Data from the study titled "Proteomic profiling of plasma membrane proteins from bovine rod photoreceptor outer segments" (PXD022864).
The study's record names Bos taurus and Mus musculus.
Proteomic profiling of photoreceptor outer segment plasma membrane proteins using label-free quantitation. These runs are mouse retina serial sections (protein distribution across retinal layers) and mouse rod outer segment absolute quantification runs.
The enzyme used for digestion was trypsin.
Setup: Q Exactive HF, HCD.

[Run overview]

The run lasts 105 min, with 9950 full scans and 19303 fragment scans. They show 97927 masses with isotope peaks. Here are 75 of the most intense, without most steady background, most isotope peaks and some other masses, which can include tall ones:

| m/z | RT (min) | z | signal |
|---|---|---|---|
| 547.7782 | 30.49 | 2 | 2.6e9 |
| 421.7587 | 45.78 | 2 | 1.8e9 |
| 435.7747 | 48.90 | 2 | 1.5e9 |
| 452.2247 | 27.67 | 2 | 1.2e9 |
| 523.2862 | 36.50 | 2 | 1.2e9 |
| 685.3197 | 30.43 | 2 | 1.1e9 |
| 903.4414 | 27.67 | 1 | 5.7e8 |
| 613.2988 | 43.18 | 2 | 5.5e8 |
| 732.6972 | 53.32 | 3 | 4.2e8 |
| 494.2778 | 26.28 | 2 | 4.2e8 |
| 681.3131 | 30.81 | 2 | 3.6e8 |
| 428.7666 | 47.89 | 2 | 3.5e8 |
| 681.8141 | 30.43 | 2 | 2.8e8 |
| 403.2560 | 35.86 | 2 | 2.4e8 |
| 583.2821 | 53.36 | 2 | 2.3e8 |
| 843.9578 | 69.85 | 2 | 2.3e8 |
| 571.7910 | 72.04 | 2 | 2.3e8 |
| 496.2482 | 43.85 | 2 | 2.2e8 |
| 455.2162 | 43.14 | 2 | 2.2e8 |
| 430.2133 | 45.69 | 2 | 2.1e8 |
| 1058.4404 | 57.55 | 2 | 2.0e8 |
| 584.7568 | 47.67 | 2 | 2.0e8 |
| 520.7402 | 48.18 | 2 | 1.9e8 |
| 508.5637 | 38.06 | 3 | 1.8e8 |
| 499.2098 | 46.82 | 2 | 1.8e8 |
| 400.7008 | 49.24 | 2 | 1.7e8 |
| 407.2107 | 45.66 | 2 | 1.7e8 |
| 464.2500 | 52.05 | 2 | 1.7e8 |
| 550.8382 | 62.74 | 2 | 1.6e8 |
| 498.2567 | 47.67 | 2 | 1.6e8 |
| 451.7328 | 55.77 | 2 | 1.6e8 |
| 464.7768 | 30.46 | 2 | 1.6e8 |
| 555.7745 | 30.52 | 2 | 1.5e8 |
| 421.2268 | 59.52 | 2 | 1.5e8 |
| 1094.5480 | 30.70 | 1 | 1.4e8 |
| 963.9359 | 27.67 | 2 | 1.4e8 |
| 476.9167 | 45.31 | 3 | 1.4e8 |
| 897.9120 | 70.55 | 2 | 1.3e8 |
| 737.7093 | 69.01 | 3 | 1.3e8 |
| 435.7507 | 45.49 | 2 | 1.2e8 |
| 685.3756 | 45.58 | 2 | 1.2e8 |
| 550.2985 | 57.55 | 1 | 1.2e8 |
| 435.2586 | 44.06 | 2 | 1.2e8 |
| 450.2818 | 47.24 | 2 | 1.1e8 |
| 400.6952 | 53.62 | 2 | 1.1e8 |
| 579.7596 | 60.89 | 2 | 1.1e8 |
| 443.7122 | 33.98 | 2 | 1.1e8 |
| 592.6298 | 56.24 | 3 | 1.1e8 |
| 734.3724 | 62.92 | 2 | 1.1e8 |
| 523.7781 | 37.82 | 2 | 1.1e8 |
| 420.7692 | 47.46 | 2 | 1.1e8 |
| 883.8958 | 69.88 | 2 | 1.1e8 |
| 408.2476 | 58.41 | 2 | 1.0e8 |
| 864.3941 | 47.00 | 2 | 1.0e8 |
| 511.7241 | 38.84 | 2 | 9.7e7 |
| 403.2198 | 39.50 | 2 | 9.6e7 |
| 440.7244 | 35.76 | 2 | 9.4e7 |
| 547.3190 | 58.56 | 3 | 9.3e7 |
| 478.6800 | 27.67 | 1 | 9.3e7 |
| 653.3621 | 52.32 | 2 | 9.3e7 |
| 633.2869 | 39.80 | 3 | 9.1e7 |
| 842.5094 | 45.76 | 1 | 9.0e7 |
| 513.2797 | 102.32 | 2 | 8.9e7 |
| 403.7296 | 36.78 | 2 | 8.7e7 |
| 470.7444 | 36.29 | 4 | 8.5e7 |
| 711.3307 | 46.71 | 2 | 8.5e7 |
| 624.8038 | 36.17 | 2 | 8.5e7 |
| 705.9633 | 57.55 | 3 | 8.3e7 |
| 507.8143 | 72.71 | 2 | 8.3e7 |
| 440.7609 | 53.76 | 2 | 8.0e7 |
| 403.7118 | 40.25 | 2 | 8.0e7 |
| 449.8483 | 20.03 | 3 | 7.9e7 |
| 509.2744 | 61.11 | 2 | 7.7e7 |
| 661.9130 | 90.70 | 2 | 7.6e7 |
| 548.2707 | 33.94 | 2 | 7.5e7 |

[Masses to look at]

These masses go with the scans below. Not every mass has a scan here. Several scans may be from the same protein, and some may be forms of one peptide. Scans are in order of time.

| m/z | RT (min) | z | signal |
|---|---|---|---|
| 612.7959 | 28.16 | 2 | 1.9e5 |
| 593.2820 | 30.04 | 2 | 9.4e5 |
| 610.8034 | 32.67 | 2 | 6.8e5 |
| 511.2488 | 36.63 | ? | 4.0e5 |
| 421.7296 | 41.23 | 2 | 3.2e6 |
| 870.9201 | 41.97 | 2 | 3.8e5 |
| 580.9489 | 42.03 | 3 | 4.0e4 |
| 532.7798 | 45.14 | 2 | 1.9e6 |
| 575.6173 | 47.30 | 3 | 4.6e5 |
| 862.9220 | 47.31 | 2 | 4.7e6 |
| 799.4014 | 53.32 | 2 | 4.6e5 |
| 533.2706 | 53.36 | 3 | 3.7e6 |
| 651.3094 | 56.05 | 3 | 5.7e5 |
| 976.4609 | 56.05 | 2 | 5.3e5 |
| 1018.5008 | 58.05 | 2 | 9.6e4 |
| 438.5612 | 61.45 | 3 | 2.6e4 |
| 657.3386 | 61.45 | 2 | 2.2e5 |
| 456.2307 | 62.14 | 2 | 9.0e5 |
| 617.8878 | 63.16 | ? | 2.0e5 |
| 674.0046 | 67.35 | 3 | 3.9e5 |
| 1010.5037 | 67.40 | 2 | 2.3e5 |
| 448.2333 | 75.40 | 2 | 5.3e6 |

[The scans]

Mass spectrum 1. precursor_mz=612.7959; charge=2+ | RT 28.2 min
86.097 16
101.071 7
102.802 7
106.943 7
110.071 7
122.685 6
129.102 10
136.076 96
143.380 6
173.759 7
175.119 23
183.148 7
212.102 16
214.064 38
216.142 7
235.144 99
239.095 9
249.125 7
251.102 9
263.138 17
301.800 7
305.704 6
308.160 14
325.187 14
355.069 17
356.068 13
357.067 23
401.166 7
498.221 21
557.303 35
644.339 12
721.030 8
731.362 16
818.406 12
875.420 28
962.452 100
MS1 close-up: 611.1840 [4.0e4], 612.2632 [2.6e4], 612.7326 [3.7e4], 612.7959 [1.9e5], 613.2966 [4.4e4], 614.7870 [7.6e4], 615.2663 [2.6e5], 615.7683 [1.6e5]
Fragment ions: y1 at 175.119 | y5 at 557.303 | y6 at 644.339 | y7 at 731.362 | y8 at 818.406 | y9 at 875.420 | y10 at 962.452 | b2 at 263.138 | a2 at 235.144 | YS internal at 251.102 | imm(Y) at 136.076
Proposed peptides:
  VYSGSSSPAVDR: 99%
Protein: Retinal-specific phospholipid-transporting ATPase ABCA4 (Abca4, O35600)

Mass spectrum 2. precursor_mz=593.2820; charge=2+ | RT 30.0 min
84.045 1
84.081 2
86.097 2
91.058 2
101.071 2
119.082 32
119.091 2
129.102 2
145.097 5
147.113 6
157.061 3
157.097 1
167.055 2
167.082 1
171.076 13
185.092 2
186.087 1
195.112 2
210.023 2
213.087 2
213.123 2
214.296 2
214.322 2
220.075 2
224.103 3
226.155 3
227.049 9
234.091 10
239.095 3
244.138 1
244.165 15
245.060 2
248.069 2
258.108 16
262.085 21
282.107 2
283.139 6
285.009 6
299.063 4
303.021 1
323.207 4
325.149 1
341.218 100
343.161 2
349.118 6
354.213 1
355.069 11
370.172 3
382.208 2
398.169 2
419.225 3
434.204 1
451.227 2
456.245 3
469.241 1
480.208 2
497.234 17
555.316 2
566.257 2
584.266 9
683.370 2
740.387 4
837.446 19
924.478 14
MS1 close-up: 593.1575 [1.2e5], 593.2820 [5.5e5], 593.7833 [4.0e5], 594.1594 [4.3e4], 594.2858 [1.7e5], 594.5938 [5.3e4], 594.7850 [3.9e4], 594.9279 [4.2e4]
Fragment ions: y1 at 147.113 | y2 at 244.165 | y3 at 341.218 | y4 at 456.245 | y5 at 555.316 | y6 at 683.370 | y7 at 740.387 | y8 at 837.446 | y8++ at 419.225 | y9 at 924.478 | b2 at 262.085 | b3 at 349.118 | y1-H2O at 129.102 | y2-H2O at 226.155 | y3-H2O at 323.207 | a2 at 234.091 | SP-CO internal at 157.097 | SP-H2O internal at 167.082 | SP internal at 185.092 | GQ internal at 186.087 | PP internal at 195.112 | DP internal at 213.087 | C[Carbamidomethyl]S-CO internal at 220.075 | C[Carbamidomethyl]S internal at 248.069 | PGQ internal at 283.139 | QVD internal at 343.161 | SPGQ internal at 370.172 | PGQV internal at 382.208 | PGQVD internal at 497.234 | imm(Q-NH3) at 84.045 | imm(K-NH3) at 84.081 | imm(Q) at 101.071
Proposed peptides:
  TC[Carbamidomethyl]SPGQVDPPK: 99%
Protein: Retinal-specific phospholipid-transporting ATPase ABCA4 (Abca4, O35600)

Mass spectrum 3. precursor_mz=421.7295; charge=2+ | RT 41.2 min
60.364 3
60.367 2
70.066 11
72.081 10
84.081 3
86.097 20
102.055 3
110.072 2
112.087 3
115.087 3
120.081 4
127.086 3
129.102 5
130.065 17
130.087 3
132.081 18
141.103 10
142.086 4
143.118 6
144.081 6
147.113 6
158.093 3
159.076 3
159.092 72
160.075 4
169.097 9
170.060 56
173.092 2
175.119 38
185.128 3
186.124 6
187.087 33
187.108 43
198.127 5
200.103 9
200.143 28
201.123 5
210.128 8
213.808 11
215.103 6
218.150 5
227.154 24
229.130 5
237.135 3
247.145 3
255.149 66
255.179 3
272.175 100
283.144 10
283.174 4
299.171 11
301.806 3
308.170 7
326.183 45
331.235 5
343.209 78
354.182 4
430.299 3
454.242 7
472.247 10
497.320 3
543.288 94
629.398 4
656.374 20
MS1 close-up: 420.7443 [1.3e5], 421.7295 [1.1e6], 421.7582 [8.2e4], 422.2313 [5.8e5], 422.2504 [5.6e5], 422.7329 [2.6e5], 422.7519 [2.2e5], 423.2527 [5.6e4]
Fragment ions: y1 at 175.119 | y3 at 343.209 | y4 at 472.247 | y5 at 543.288 | y6 at 656.374 | y1-NH3 at 158.093 | y2-NH3 at 229.130 | y3-NH3 at 326.183 | y4-H2O at 454.242 | a2 at 272.175 | PA-CO internal at 141.103 | PA internal at 169.097 | IA internal at 185.128 | imm(P) at 70.066 | imm(L/I) at 86.097 | imm(E) at 102.055 | imm(R-NH3) at 112.087 | imm(W) at 159.092
Proposed peptides:
  WIAEPAR: 99%
Protein: Retinal-specific phospholipid-transporting ATPase ABCA4 (Abca4, O35600)

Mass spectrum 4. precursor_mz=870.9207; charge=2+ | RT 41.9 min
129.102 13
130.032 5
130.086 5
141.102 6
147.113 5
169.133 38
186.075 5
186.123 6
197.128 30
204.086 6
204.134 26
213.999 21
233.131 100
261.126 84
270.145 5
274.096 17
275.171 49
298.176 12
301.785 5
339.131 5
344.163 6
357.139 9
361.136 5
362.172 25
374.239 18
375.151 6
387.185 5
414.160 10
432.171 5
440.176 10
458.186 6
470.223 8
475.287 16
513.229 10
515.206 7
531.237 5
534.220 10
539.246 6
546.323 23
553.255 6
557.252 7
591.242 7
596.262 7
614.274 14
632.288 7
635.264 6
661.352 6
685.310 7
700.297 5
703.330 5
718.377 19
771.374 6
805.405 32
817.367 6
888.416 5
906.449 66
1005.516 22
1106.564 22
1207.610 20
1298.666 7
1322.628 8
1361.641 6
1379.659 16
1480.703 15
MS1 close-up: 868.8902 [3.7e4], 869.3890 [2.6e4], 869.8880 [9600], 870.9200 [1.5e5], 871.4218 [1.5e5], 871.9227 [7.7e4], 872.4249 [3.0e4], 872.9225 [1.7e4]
Fragment ions: y1 at 147.113 | y2 at 204.134 | y3 at 275.171 | y4 at 374.239 | y5 at 475.287 | y6 at 546.323 | y7 at 661.352 | y8 at 718.377 | y9 at 805.405 | y10 at 906.449 | y11 at 1005.516 | y12 at 1106.564 | y13 at 1207.610 | y14 at 1322.628 | y15 at 1379.659 | y16 at 1480.703 | b2 at 261.126 | b3 at 362.172 | b5 at 534.220 | b6 at 635.264 | y1-H2O at 129.102 | y1-NH3 at 130.086 | y2-H2O at 186.123 | y15-H2O at 1361.641 | b2-CH4SO at 197.128 | b3-CH4SO at 298.176 | b3-H2O at 344.163 | b5-CH4SO at 470.223 | b8-H2O at 817.367 | a2 at 233.131 | TSGD internal at 361.136 | TGDT internal at 375.151 | LTGD internal at 387.185
Proposed peptides:
  M[Oxidation]LTGDTTVTSGDATVAGK: 99%
Protein: Retinal-specific phospholipid-transporting ATPase ABCA4 (Abca4, O35600)

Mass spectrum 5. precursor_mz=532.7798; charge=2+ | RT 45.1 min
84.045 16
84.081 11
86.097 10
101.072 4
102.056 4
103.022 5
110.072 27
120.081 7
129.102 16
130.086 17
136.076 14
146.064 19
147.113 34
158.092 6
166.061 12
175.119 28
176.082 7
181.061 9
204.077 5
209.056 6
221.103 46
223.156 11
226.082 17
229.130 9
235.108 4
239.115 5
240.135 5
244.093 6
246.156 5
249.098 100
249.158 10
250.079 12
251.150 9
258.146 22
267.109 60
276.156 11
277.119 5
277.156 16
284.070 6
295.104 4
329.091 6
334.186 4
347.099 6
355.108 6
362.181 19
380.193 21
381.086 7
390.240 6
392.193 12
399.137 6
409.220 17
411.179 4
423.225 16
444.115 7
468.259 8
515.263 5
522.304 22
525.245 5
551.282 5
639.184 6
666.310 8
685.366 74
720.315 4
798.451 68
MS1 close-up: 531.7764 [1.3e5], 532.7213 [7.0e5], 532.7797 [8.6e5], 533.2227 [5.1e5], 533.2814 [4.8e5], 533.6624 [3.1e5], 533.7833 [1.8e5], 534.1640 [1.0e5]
Fragment ions: y1 at 175.119 | y2 at 246.156 | y3 at 409.220 | y4 at 522.304 | y5 at 685.366 | y6 at 798.451 | y7++ at 468.259 | b2 at 267.109 | b3 at 380.193 | y1-NH3 at 158.092 | y2-NH3 at 229.130 | y3-NH3 at 392.193 | b2-H2O at 249.098 | b3-H2O at 362.181 | b4-H2O at 525.245 | a1 at 102.056 | a2 at 239.115 | HL-CO internal at 223.156 | YA internal at 235.108 | LY-CO internal at 249.158 | HL internal at 251.150 | LY internal at 277.156 | LYL internal at 390.240 | imm(E-H2O) at 84.045 | imm(L/I) at 86.097 | imm(H) at 110.072 | imm(Y) at 136.076
Proposed peptides:
  EHLYLYAR: 99%
Protein: Retinal-specific phospholipid-transporting ATPase ABCA4 (Abca4, O35600)

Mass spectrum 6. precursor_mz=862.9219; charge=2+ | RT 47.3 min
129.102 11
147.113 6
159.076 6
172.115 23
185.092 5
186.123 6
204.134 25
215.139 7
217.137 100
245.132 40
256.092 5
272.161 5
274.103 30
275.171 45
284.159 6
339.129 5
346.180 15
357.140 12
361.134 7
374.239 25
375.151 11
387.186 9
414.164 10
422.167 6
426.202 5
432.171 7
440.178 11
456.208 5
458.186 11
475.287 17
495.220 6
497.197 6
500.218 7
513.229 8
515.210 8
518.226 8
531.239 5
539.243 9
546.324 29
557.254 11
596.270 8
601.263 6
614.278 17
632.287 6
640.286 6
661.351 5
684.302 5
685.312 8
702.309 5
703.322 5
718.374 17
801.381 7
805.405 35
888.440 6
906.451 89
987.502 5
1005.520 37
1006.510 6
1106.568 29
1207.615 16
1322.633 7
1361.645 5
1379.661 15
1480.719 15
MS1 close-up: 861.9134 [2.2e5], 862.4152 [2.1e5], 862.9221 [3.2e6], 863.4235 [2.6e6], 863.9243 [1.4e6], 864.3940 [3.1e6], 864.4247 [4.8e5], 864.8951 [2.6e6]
Relative to scan 4, the neutral mass is about 16.00 Da lighter. The peaks in common include that scan's y9, y10, y11, y12, y13, y14, y15 and y16. Moved by the same mass: that scan's b2 to 245.132, b3 to 346.180, b5 to 518.226.
Fragment ions: y1 at 147.113 | y2 at 204.134 | y3 at 275.171 | y4 at 374.239 | y5 at 475.287 | y6 at 546.324 | y7 at 661.351 | y8 at 718.374 | y9 at 805.405 | y10 at 906.451 | y11 at 1005.520 | y12 at 1106.568 | y13 at 1207.615 | y14 at 1322.633 | y15 at 1379.661 | y16 at 1480.719 | b2 at 245.132 | b3 at 346.180 | b5 at 518.226 | y1-H2O at 129.102 | y2-H2O at 186.123 | y10-H2O at 888.440 | y11-H2O at 987.502 | y15-H2O at 1361.645 | b5-H2O at 500.218 | b6-H2O at 601.263 | b7-H2O at 702.309 | b8-H2O at 801.381 | a2 at 217.137 | TG internal at 159.076 | LT internal at 215.139 | TGD-H2O internal at 256.092 | LTG internal at 272.161 | TGD internal at 274.103 | TSGD internal at 361.134 | TGDT internal at 375.151 | LTGD internal at 387.186
Proposed peptides:
  MLTGDTTVTSGDATVAGK: 99%
Protein: Retinal-specific phospholipid-transporting ATPase ABCA4 (Abca4, O35600)

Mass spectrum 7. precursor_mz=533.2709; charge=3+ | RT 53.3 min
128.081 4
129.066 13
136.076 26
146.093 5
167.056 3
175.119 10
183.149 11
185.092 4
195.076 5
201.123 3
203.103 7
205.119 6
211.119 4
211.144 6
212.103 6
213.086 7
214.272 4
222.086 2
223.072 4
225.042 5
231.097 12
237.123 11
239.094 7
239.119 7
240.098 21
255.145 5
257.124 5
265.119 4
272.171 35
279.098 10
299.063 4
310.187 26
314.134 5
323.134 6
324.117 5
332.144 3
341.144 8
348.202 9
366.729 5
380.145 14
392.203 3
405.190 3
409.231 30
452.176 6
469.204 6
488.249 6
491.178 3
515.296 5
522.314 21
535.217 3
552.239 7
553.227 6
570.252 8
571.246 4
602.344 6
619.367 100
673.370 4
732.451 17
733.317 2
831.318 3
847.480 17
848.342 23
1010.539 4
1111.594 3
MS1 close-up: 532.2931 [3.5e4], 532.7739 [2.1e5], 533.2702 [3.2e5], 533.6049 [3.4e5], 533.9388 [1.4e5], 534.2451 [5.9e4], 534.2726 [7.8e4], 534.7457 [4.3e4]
Fragment ions: y1 at 175.119 | y2 at 272.171 | y3 at 409.231 | y3++ at 205.119 | y4 at 522.314 | y5 at 619.367 | y5++ at 310.187 | y6 at 732.451 | y6++ at 366.729 | y7 at 847.480 | y8 at 1010.539 | y9 at 1111.594 | b2 at 257.124 | y2-NH3 at 255.145 | y3-NH3 at 392.203 | y5-NH3 at 602.344 | b2-NH3 at 240.098 | b3-NH3 at 341.144 | b4-H2O at 469.204 | b5-H2O at 570.252 | b6-H2O at 733.317 | b7-H2O at 848.342 | LP-CO internal at 183.149 | TE-CO internal at 203.103 | LP internal at 211.144 | TE-H2O internal at 213.086 | TE internal at 231.097 | TY-CO internal at 237.123 | TY internal at 265.119 | YD internal at 279.098 | TET-H2O internal at 314.134 | TET internal at 332.144 | PLH internal at 348.202 | TYD internal at 380.145 | imm(Y) at 136.076
Proposed peptides:
  QQTETYDLPLHPR: 99%
Protein: Retinal-specific phospholipid-transporting ATPase ABCA4 (Abca4, O35600)

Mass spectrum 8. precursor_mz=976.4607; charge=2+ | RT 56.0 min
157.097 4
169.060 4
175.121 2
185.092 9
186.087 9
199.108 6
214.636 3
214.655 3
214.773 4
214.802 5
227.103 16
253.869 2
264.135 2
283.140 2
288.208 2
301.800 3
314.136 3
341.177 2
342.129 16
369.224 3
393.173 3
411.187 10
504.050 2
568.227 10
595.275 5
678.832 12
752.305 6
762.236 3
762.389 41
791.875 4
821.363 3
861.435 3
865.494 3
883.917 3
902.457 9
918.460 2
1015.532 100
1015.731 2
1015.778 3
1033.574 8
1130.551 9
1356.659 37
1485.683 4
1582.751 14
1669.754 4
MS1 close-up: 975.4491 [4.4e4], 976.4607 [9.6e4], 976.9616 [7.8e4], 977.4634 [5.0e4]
Fragment ions: y1 at 175.121 | y7 at 762.389 | y10 at 1015.532 | y11 at 1130.551 | y13 at 1356.659 | y13++ at 678.832 | y14 at 1485.683 | y15 at 1582.751 | y15++ at 791.875 | y16 at 1669.754 | y17++ at 883.917 | b2 at 186.087 | b3 at 283.140 | b2-NH3 at 169.060 | GV internal at 157.097 | PS internal at 185.092 | PE-CO internal at 199.108 | PE internal at 227.103 | SPE internal at 314.136 | PED internal at 342.129 | PSPE internal at 411.187 | PEPED internal at 568.227 | PEDPGV internal at 595.275
Proposed peptides:
  GQPSPEPEDPGVPFNTGAR: 99%
Protein: Retinal-specific phospholipid-transporting ATPase ABCA4 (Abca4, O35600)

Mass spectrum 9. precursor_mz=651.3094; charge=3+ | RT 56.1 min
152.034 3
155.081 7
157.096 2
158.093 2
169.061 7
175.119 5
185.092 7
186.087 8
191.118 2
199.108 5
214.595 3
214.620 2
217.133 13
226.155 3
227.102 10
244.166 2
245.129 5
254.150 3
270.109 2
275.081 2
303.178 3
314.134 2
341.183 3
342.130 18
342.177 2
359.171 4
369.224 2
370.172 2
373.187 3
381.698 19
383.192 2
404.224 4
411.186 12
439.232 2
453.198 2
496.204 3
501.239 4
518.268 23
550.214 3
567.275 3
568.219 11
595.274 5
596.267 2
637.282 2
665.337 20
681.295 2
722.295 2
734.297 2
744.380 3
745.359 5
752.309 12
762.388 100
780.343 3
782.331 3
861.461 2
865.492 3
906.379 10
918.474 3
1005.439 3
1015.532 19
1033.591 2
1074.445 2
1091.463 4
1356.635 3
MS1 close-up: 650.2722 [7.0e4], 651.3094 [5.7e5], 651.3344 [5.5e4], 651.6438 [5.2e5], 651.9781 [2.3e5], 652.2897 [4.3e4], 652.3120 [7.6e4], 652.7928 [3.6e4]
Same neutral mass as scan 8, at another charge and at about the same time. Shared peaks include scan 8's b2, y1, y7 and y10.
Fragment ions: y1 at 175.119 | y3 at 303.178 | y4 at 404.224 | y5 at 518.268 | y6 at 665.337 | y7 at 762.388 | y7++ at 381.698 | y8 at 861.461 | y9 at 918.474 | y10 at 1015.532 | b2 at 186.087 | b4 at 370.172 | b6 at 596.267 | b11 at 1091.463 | y5-NH3 at 501.239 | y7-H2O at 744.380 | y7-NH3 at 745.359 | y7-NH3++ at 373.187 | b2-NH3 at 169.061 | b11-NH3 at 1074.445 | a2 at 158.093 | a4 at 342.177 | PG internal at 155.081 | GV internal at 157.096 | PS internal at 185.092 | PE-CO internal at 199.108 | PF-CO internal at 217.133 | PE internal at 227.102 | PF internal at 245.129 | PGV internal at 254.150 | DPG internal at 270.109 | SPE internal at 314.134 | PED internal at 342.130 | PFN internal at 359.171 | PSPE internal at 411.186 | PEPE internal at 453.198 | PEDPG internal at 496.204 | PEDPGV internal at 595.274 | PSPEPE internal at 637.282
Proposed peptides:
  GQPSPEPEDPGVPFNTGAR: 99%
Protein: Retinal-specific phospholipid-transporting ATPase ABCA4 (Abca4, O35600)

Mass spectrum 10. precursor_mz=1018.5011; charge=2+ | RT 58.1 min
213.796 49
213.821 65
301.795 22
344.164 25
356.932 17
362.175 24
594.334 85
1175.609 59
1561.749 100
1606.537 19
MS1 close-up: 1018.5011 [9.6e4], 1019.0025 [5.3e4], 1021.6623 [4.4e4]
Fragment ions: y5 at 594.334 | y12 at 1175.609 | y15 at 1561.749 | b3 at 362.175 | b3-H2O at 344.164
Proposed peptides:
  LTM[Oxidation]LPEC[Carbamidomethyl]PEGAGGLPPPQR: 60%
Protein: Retinal-specific phospholipid-transporting ATPase ABCA4 (Abca4, O35600), if the peptide is right

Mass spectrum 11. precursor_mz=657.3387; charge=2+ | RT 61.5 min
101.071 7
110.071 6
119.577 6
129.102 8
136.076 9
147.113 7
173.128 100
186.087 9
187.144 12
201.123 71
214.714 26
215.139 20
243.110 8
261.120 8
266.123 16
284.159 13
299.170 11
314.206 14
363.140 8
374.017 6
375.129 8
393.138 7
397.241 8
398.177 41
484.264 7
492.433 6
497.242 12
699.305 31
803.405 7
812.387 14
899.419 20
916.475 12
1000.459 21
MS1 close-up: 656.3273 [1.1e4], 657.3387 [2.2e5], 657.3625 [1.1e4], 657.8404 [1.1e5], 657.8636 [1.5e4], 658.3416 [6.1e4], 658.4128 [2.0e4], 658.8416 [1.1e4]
Fragment ions: y2 at 261.120 | y3 at 398.177 | y4 at 497.242 | y6 at 699.305 | y7 at 812.387 | y8 at 899.419 | y9 at 1000.459 | b2 at 201.123 | b3 at 314.206 | y2-H2O at 243.110 | b4-H2O at 397.241 | a2 at 173.128 | LT-CO internal at 187.144 | LT internal at 215.139 | HQ internal at 266.123 | imm(Q) at 101.071 | imm(H) at 110.071
Proposed peptides:
  SILTSISDVHQN: 99%
Protein: Retinal-specific phospholipid-transporting ATPase ABCA4 (Abca4, O35600)

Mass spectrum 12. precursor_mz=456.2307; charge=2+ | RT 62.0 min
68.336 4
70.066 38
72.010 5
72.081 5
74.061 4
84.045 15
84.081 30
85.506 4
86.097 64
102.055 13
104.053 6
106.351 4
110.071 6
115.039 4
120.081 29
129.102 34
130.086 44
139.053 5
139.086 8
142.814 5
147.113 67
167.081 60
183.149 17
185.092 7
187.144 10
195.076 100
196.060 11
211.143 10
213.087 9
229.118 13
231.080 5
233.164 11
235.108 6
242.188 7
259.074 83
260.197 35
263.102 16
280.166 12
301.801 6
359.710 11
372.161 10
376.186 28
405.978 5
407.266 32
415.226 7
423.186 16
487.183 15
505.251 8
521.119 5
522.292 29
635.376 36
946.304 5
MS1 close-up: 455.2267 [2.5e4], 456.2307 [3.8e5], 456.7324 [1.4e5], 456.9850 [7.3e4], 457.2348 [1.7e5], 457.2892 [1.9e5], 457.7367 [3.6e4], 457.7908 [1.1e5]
Fragment ions: y1 at 147.113 | y2 at 260.197 | y3 at 407.266 | y4 at 522.292 | y5 at 635.376 | y1-H2O at 129.102 | y1-NH3 at 130.086 | y2-H2O at 242.188 | b2-CH4SO at 213.087 | b2-H2O at 259.074 | b3-H2O at 372.161 | b4-H2O at 487.183 | a1 at 102.055 | LD internal at 229.118 | DF-CO internal at 235.108 | DF internal at 263.102 | LDF internal at 376.186 | imm(E-H2O) at 84.045 | imm(K-NH3) at 84.081 | imm(L/I) at 86.097 | imm(M) at 104.053 | imm(F) at 120.081
Proposed peptides:
  EM[Oxidation]LDFLK: 98%
Protein: Retinal-specific phospholipid-transporting ATPase ABCA4 (Abca4, O35600)

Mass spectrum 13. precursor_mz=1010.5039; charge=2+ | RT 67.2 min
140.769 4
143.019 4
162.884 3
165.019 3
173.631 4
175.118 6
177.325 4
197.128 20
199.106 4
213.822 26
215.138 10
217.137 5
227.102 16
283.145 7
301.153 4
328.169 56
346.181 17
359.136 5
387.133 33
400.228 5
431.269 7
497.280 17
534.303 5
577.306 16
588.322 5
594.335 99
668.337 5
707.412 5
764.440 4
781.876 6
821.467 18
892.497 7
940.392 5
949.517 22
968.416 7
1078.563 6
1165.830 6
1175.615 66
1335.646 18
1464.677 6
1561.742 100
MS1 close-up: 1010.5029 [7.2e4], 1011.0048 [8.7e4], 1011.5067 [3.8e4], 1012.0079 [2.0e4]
Fragment ions: y1 at 175.118 | y3 at 400.228 | y4 at 497.280 | y5 at 594.335 | y6 at 707.412 | y7 at 764.440 | y8 at 821.467 | y9 at 892.497 | y10 at 949.517 | y11 at 1078.563 | y12 at 1175.615 | y12++ at 588.322 | y13 at 1335.646 | y13++ at 668.337 | y14 at 1464.677 | y15 at 1561.742 | b2 at 215.138 | b3 at 346.181 | y5-NH3 at 577.306 | b2-H2O at 197.128 | b3-H2O at 328.169 | PE-CO internal at 199.106 | PE internal at 227.102 | PEC[Carbamidomethyl] internal at 387.133
Proposed peptides:
  LTMLPEC[Carbamidomethyl]PEGAGGLPPPQR: 99%
Protein: Retinal-specific phospholipid-transporting ATPase ABCA4 (Abca4, O35600)

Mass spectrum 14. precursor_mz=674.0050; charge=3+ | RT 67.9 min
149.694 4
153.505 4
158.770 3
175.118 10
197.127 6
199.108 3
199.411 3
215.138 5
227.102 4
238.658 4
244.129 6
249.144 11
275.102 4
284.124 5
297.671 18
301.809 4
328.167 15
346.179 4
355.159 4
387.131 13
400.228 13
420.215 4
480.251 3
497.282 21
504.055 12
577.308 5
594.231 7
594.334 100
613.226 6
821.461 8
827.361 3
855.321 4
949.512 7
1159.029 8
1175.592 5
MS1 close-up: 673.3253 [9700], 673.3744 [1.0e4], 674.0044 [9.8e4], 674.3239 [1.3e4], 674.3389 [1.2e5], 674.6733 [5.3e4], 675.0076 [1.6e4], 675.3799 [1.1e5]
The same neutral mass as scan 13, in a different charge state. Recurring here: that scan's b2, b3, y1, y3, y4, y5, y8 and y10.
Fragment ions: y1 at 175.118 | y3 at 400.228 | y4 at 497.282 | y4++ at 249.144 | y5 at 594.334 | y5++ at 297.671 | y8 at 821.461 | y10 at 949.512 | b2 at 215.138 | b3 at 346.179 | y4-NH3 at 480.251 | y5-NH3 at 577.308 | b2-H2O at 197.127 | b3-H2O at 328.167 | PE-CO internal at 199.108 | PE internal at 227.102 | PEG internal at 284.124 | PEGA internal at 355.159 | PEC[Carbamidomethyl] internal at 387.131 | PEC[Carbamidomethyl]PE internal at 613.226
Proposed peptides:
  LTMLPEC[Carbamidomethyl]PEGAGGLPPPQR: 90%
Protein: Retinal-specific phospholipid-transporting ATPase ABCA4 (Abca4, O35600)

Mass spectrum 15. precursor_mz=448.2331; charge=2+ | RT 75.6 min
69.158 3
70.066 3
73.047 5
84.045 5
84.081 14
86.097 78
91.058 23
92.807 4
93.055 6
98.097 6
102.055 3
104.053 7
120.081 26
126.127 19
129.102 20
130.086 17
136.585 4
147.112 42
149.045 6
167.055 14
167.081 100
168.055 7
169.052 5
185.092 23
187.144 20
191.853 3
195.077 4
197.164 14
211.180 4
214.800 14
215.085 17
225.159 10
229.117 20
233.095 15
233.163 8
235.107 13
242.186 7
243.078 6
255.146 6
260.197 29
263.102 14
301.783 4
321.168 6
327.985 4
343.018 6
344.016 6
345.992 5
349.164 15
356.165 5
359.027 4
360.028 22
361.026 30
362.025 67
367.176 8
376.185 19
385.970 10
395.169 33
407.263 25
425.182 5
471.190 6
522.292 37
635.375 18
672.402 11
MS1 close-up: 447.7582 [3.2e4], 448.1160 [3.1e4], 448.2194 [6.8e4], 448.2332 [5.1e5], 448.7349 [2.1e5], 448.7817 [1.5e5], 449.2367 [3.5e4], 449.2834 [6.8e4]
Compared with scan 12, the neutral mass is about 16.00 Da lighter. Shared peaks include scan 12's y1, y2, y3, y4 and y5.
Fragment ions: y1 at 147.112 | y2 at 260.197 | y3 at 407.263 | y4 at 522.292 | y5 at 635.375 | y1-H2O at 129.102 | y1-NH3 at 130.086 | y2-H2O at 242.186 | b2-H2O at 243.078 | b3-H2O at 356.165 | b4-H2O at 471.190 | a1 at 102.055 | a2 at 233.095 | LDF internal at 376.185 | imm(E-H2O) at 84.045 | imm(K-NH3) at 84.081 | imm(L/I) at 86.097 | imm(M) at 104.053 | imm(F) at 120.081
Proposed peptides:
  EMLDFLK: 98%
Protein: Retinal-specific phospholipid-transporting ATPase ABCA4 (Abca4, O35600)

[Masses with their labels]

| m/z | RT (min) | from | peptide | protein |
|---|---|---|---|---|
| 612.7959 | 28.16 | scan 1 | VYSGSSSPAVDR | Abca4 |
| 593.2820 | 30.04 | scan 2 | TC[Carbamidomethyl]SPGQVDPPK | Abca4 |
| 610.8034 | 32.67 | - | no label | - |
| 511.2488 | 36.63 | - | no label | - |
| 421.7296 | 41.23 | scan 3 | WIAEPAR | Abca4 |
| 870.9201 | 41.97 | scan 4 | M[Oxidation]LTGDTTVTSGDATVAGK | Abca4 |
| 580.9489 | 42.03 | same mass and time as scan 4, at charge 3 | M[Oxidation]LTGDTTVTSGDATVAGK | Abca4 |
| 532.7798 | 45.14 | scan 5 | EHLYLYAR | Abca4 |
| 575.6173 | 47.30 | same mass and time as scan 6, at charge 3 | MLTGDTTVTSGDATVAGK | Abca4 |
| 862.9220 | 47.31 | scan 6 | MLTGDTTVTSGDATVAGK | Abca4 |
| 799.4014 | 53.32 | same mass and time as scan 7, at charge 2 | QQTETYDLPLHPR | Abca4 |
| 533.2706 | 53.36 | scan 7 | QQTETYDLPLHPR | Abca4 |
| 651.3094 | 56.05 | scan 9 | GQPSPEPEDPGVPFNTGAR | Abca4 |
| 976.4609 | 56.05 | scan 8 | GQPSPEPEDPGVPFNTGAR | Abca4 |
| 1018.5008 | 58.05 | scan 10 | LTM[Oxidation]LPEC[Carbamidomethyl]PEGAGGLPPPQR (uncertain) | Abca4, if the peptide is right |
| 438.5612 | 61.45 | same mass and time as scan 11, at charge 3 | SILTSISDVHQN | Abca4 |
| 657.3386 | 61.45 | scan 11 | SILTSISDVHQN | Abca4 |
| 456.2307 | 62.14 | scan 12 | EM[Oxidation]LDFLK | Abca4 |
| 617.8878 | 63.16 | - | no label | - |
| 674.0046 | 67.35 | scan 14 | LTMLPEC[Carbamidomethyl]PEGAGGLPPPQR | Abca4 |
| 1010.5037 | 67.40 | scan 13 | LTMLPEC[Carbamidomethyl]PEGAGGLPPPQR | Abca4 |
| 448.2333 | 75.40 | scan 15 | EMLDFLK | Abca4 |

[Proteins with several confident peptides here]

- Scans 1, 2, 3, 4, 5, 6, 7, 8, 9, 11, 12, 13, 14 and 15: 10 peptides of Retinal-specific phospholipid-transporting ATPase ABCA4 (Abca4, O35600). These scans cover residues 1319-1348, 1495-1513, 1600-1606, 1904-1910, 1945-1956, 1983-2012, 2030-2037 and 2250-2262 of its 2310 residues. Scan 10 may belong here too.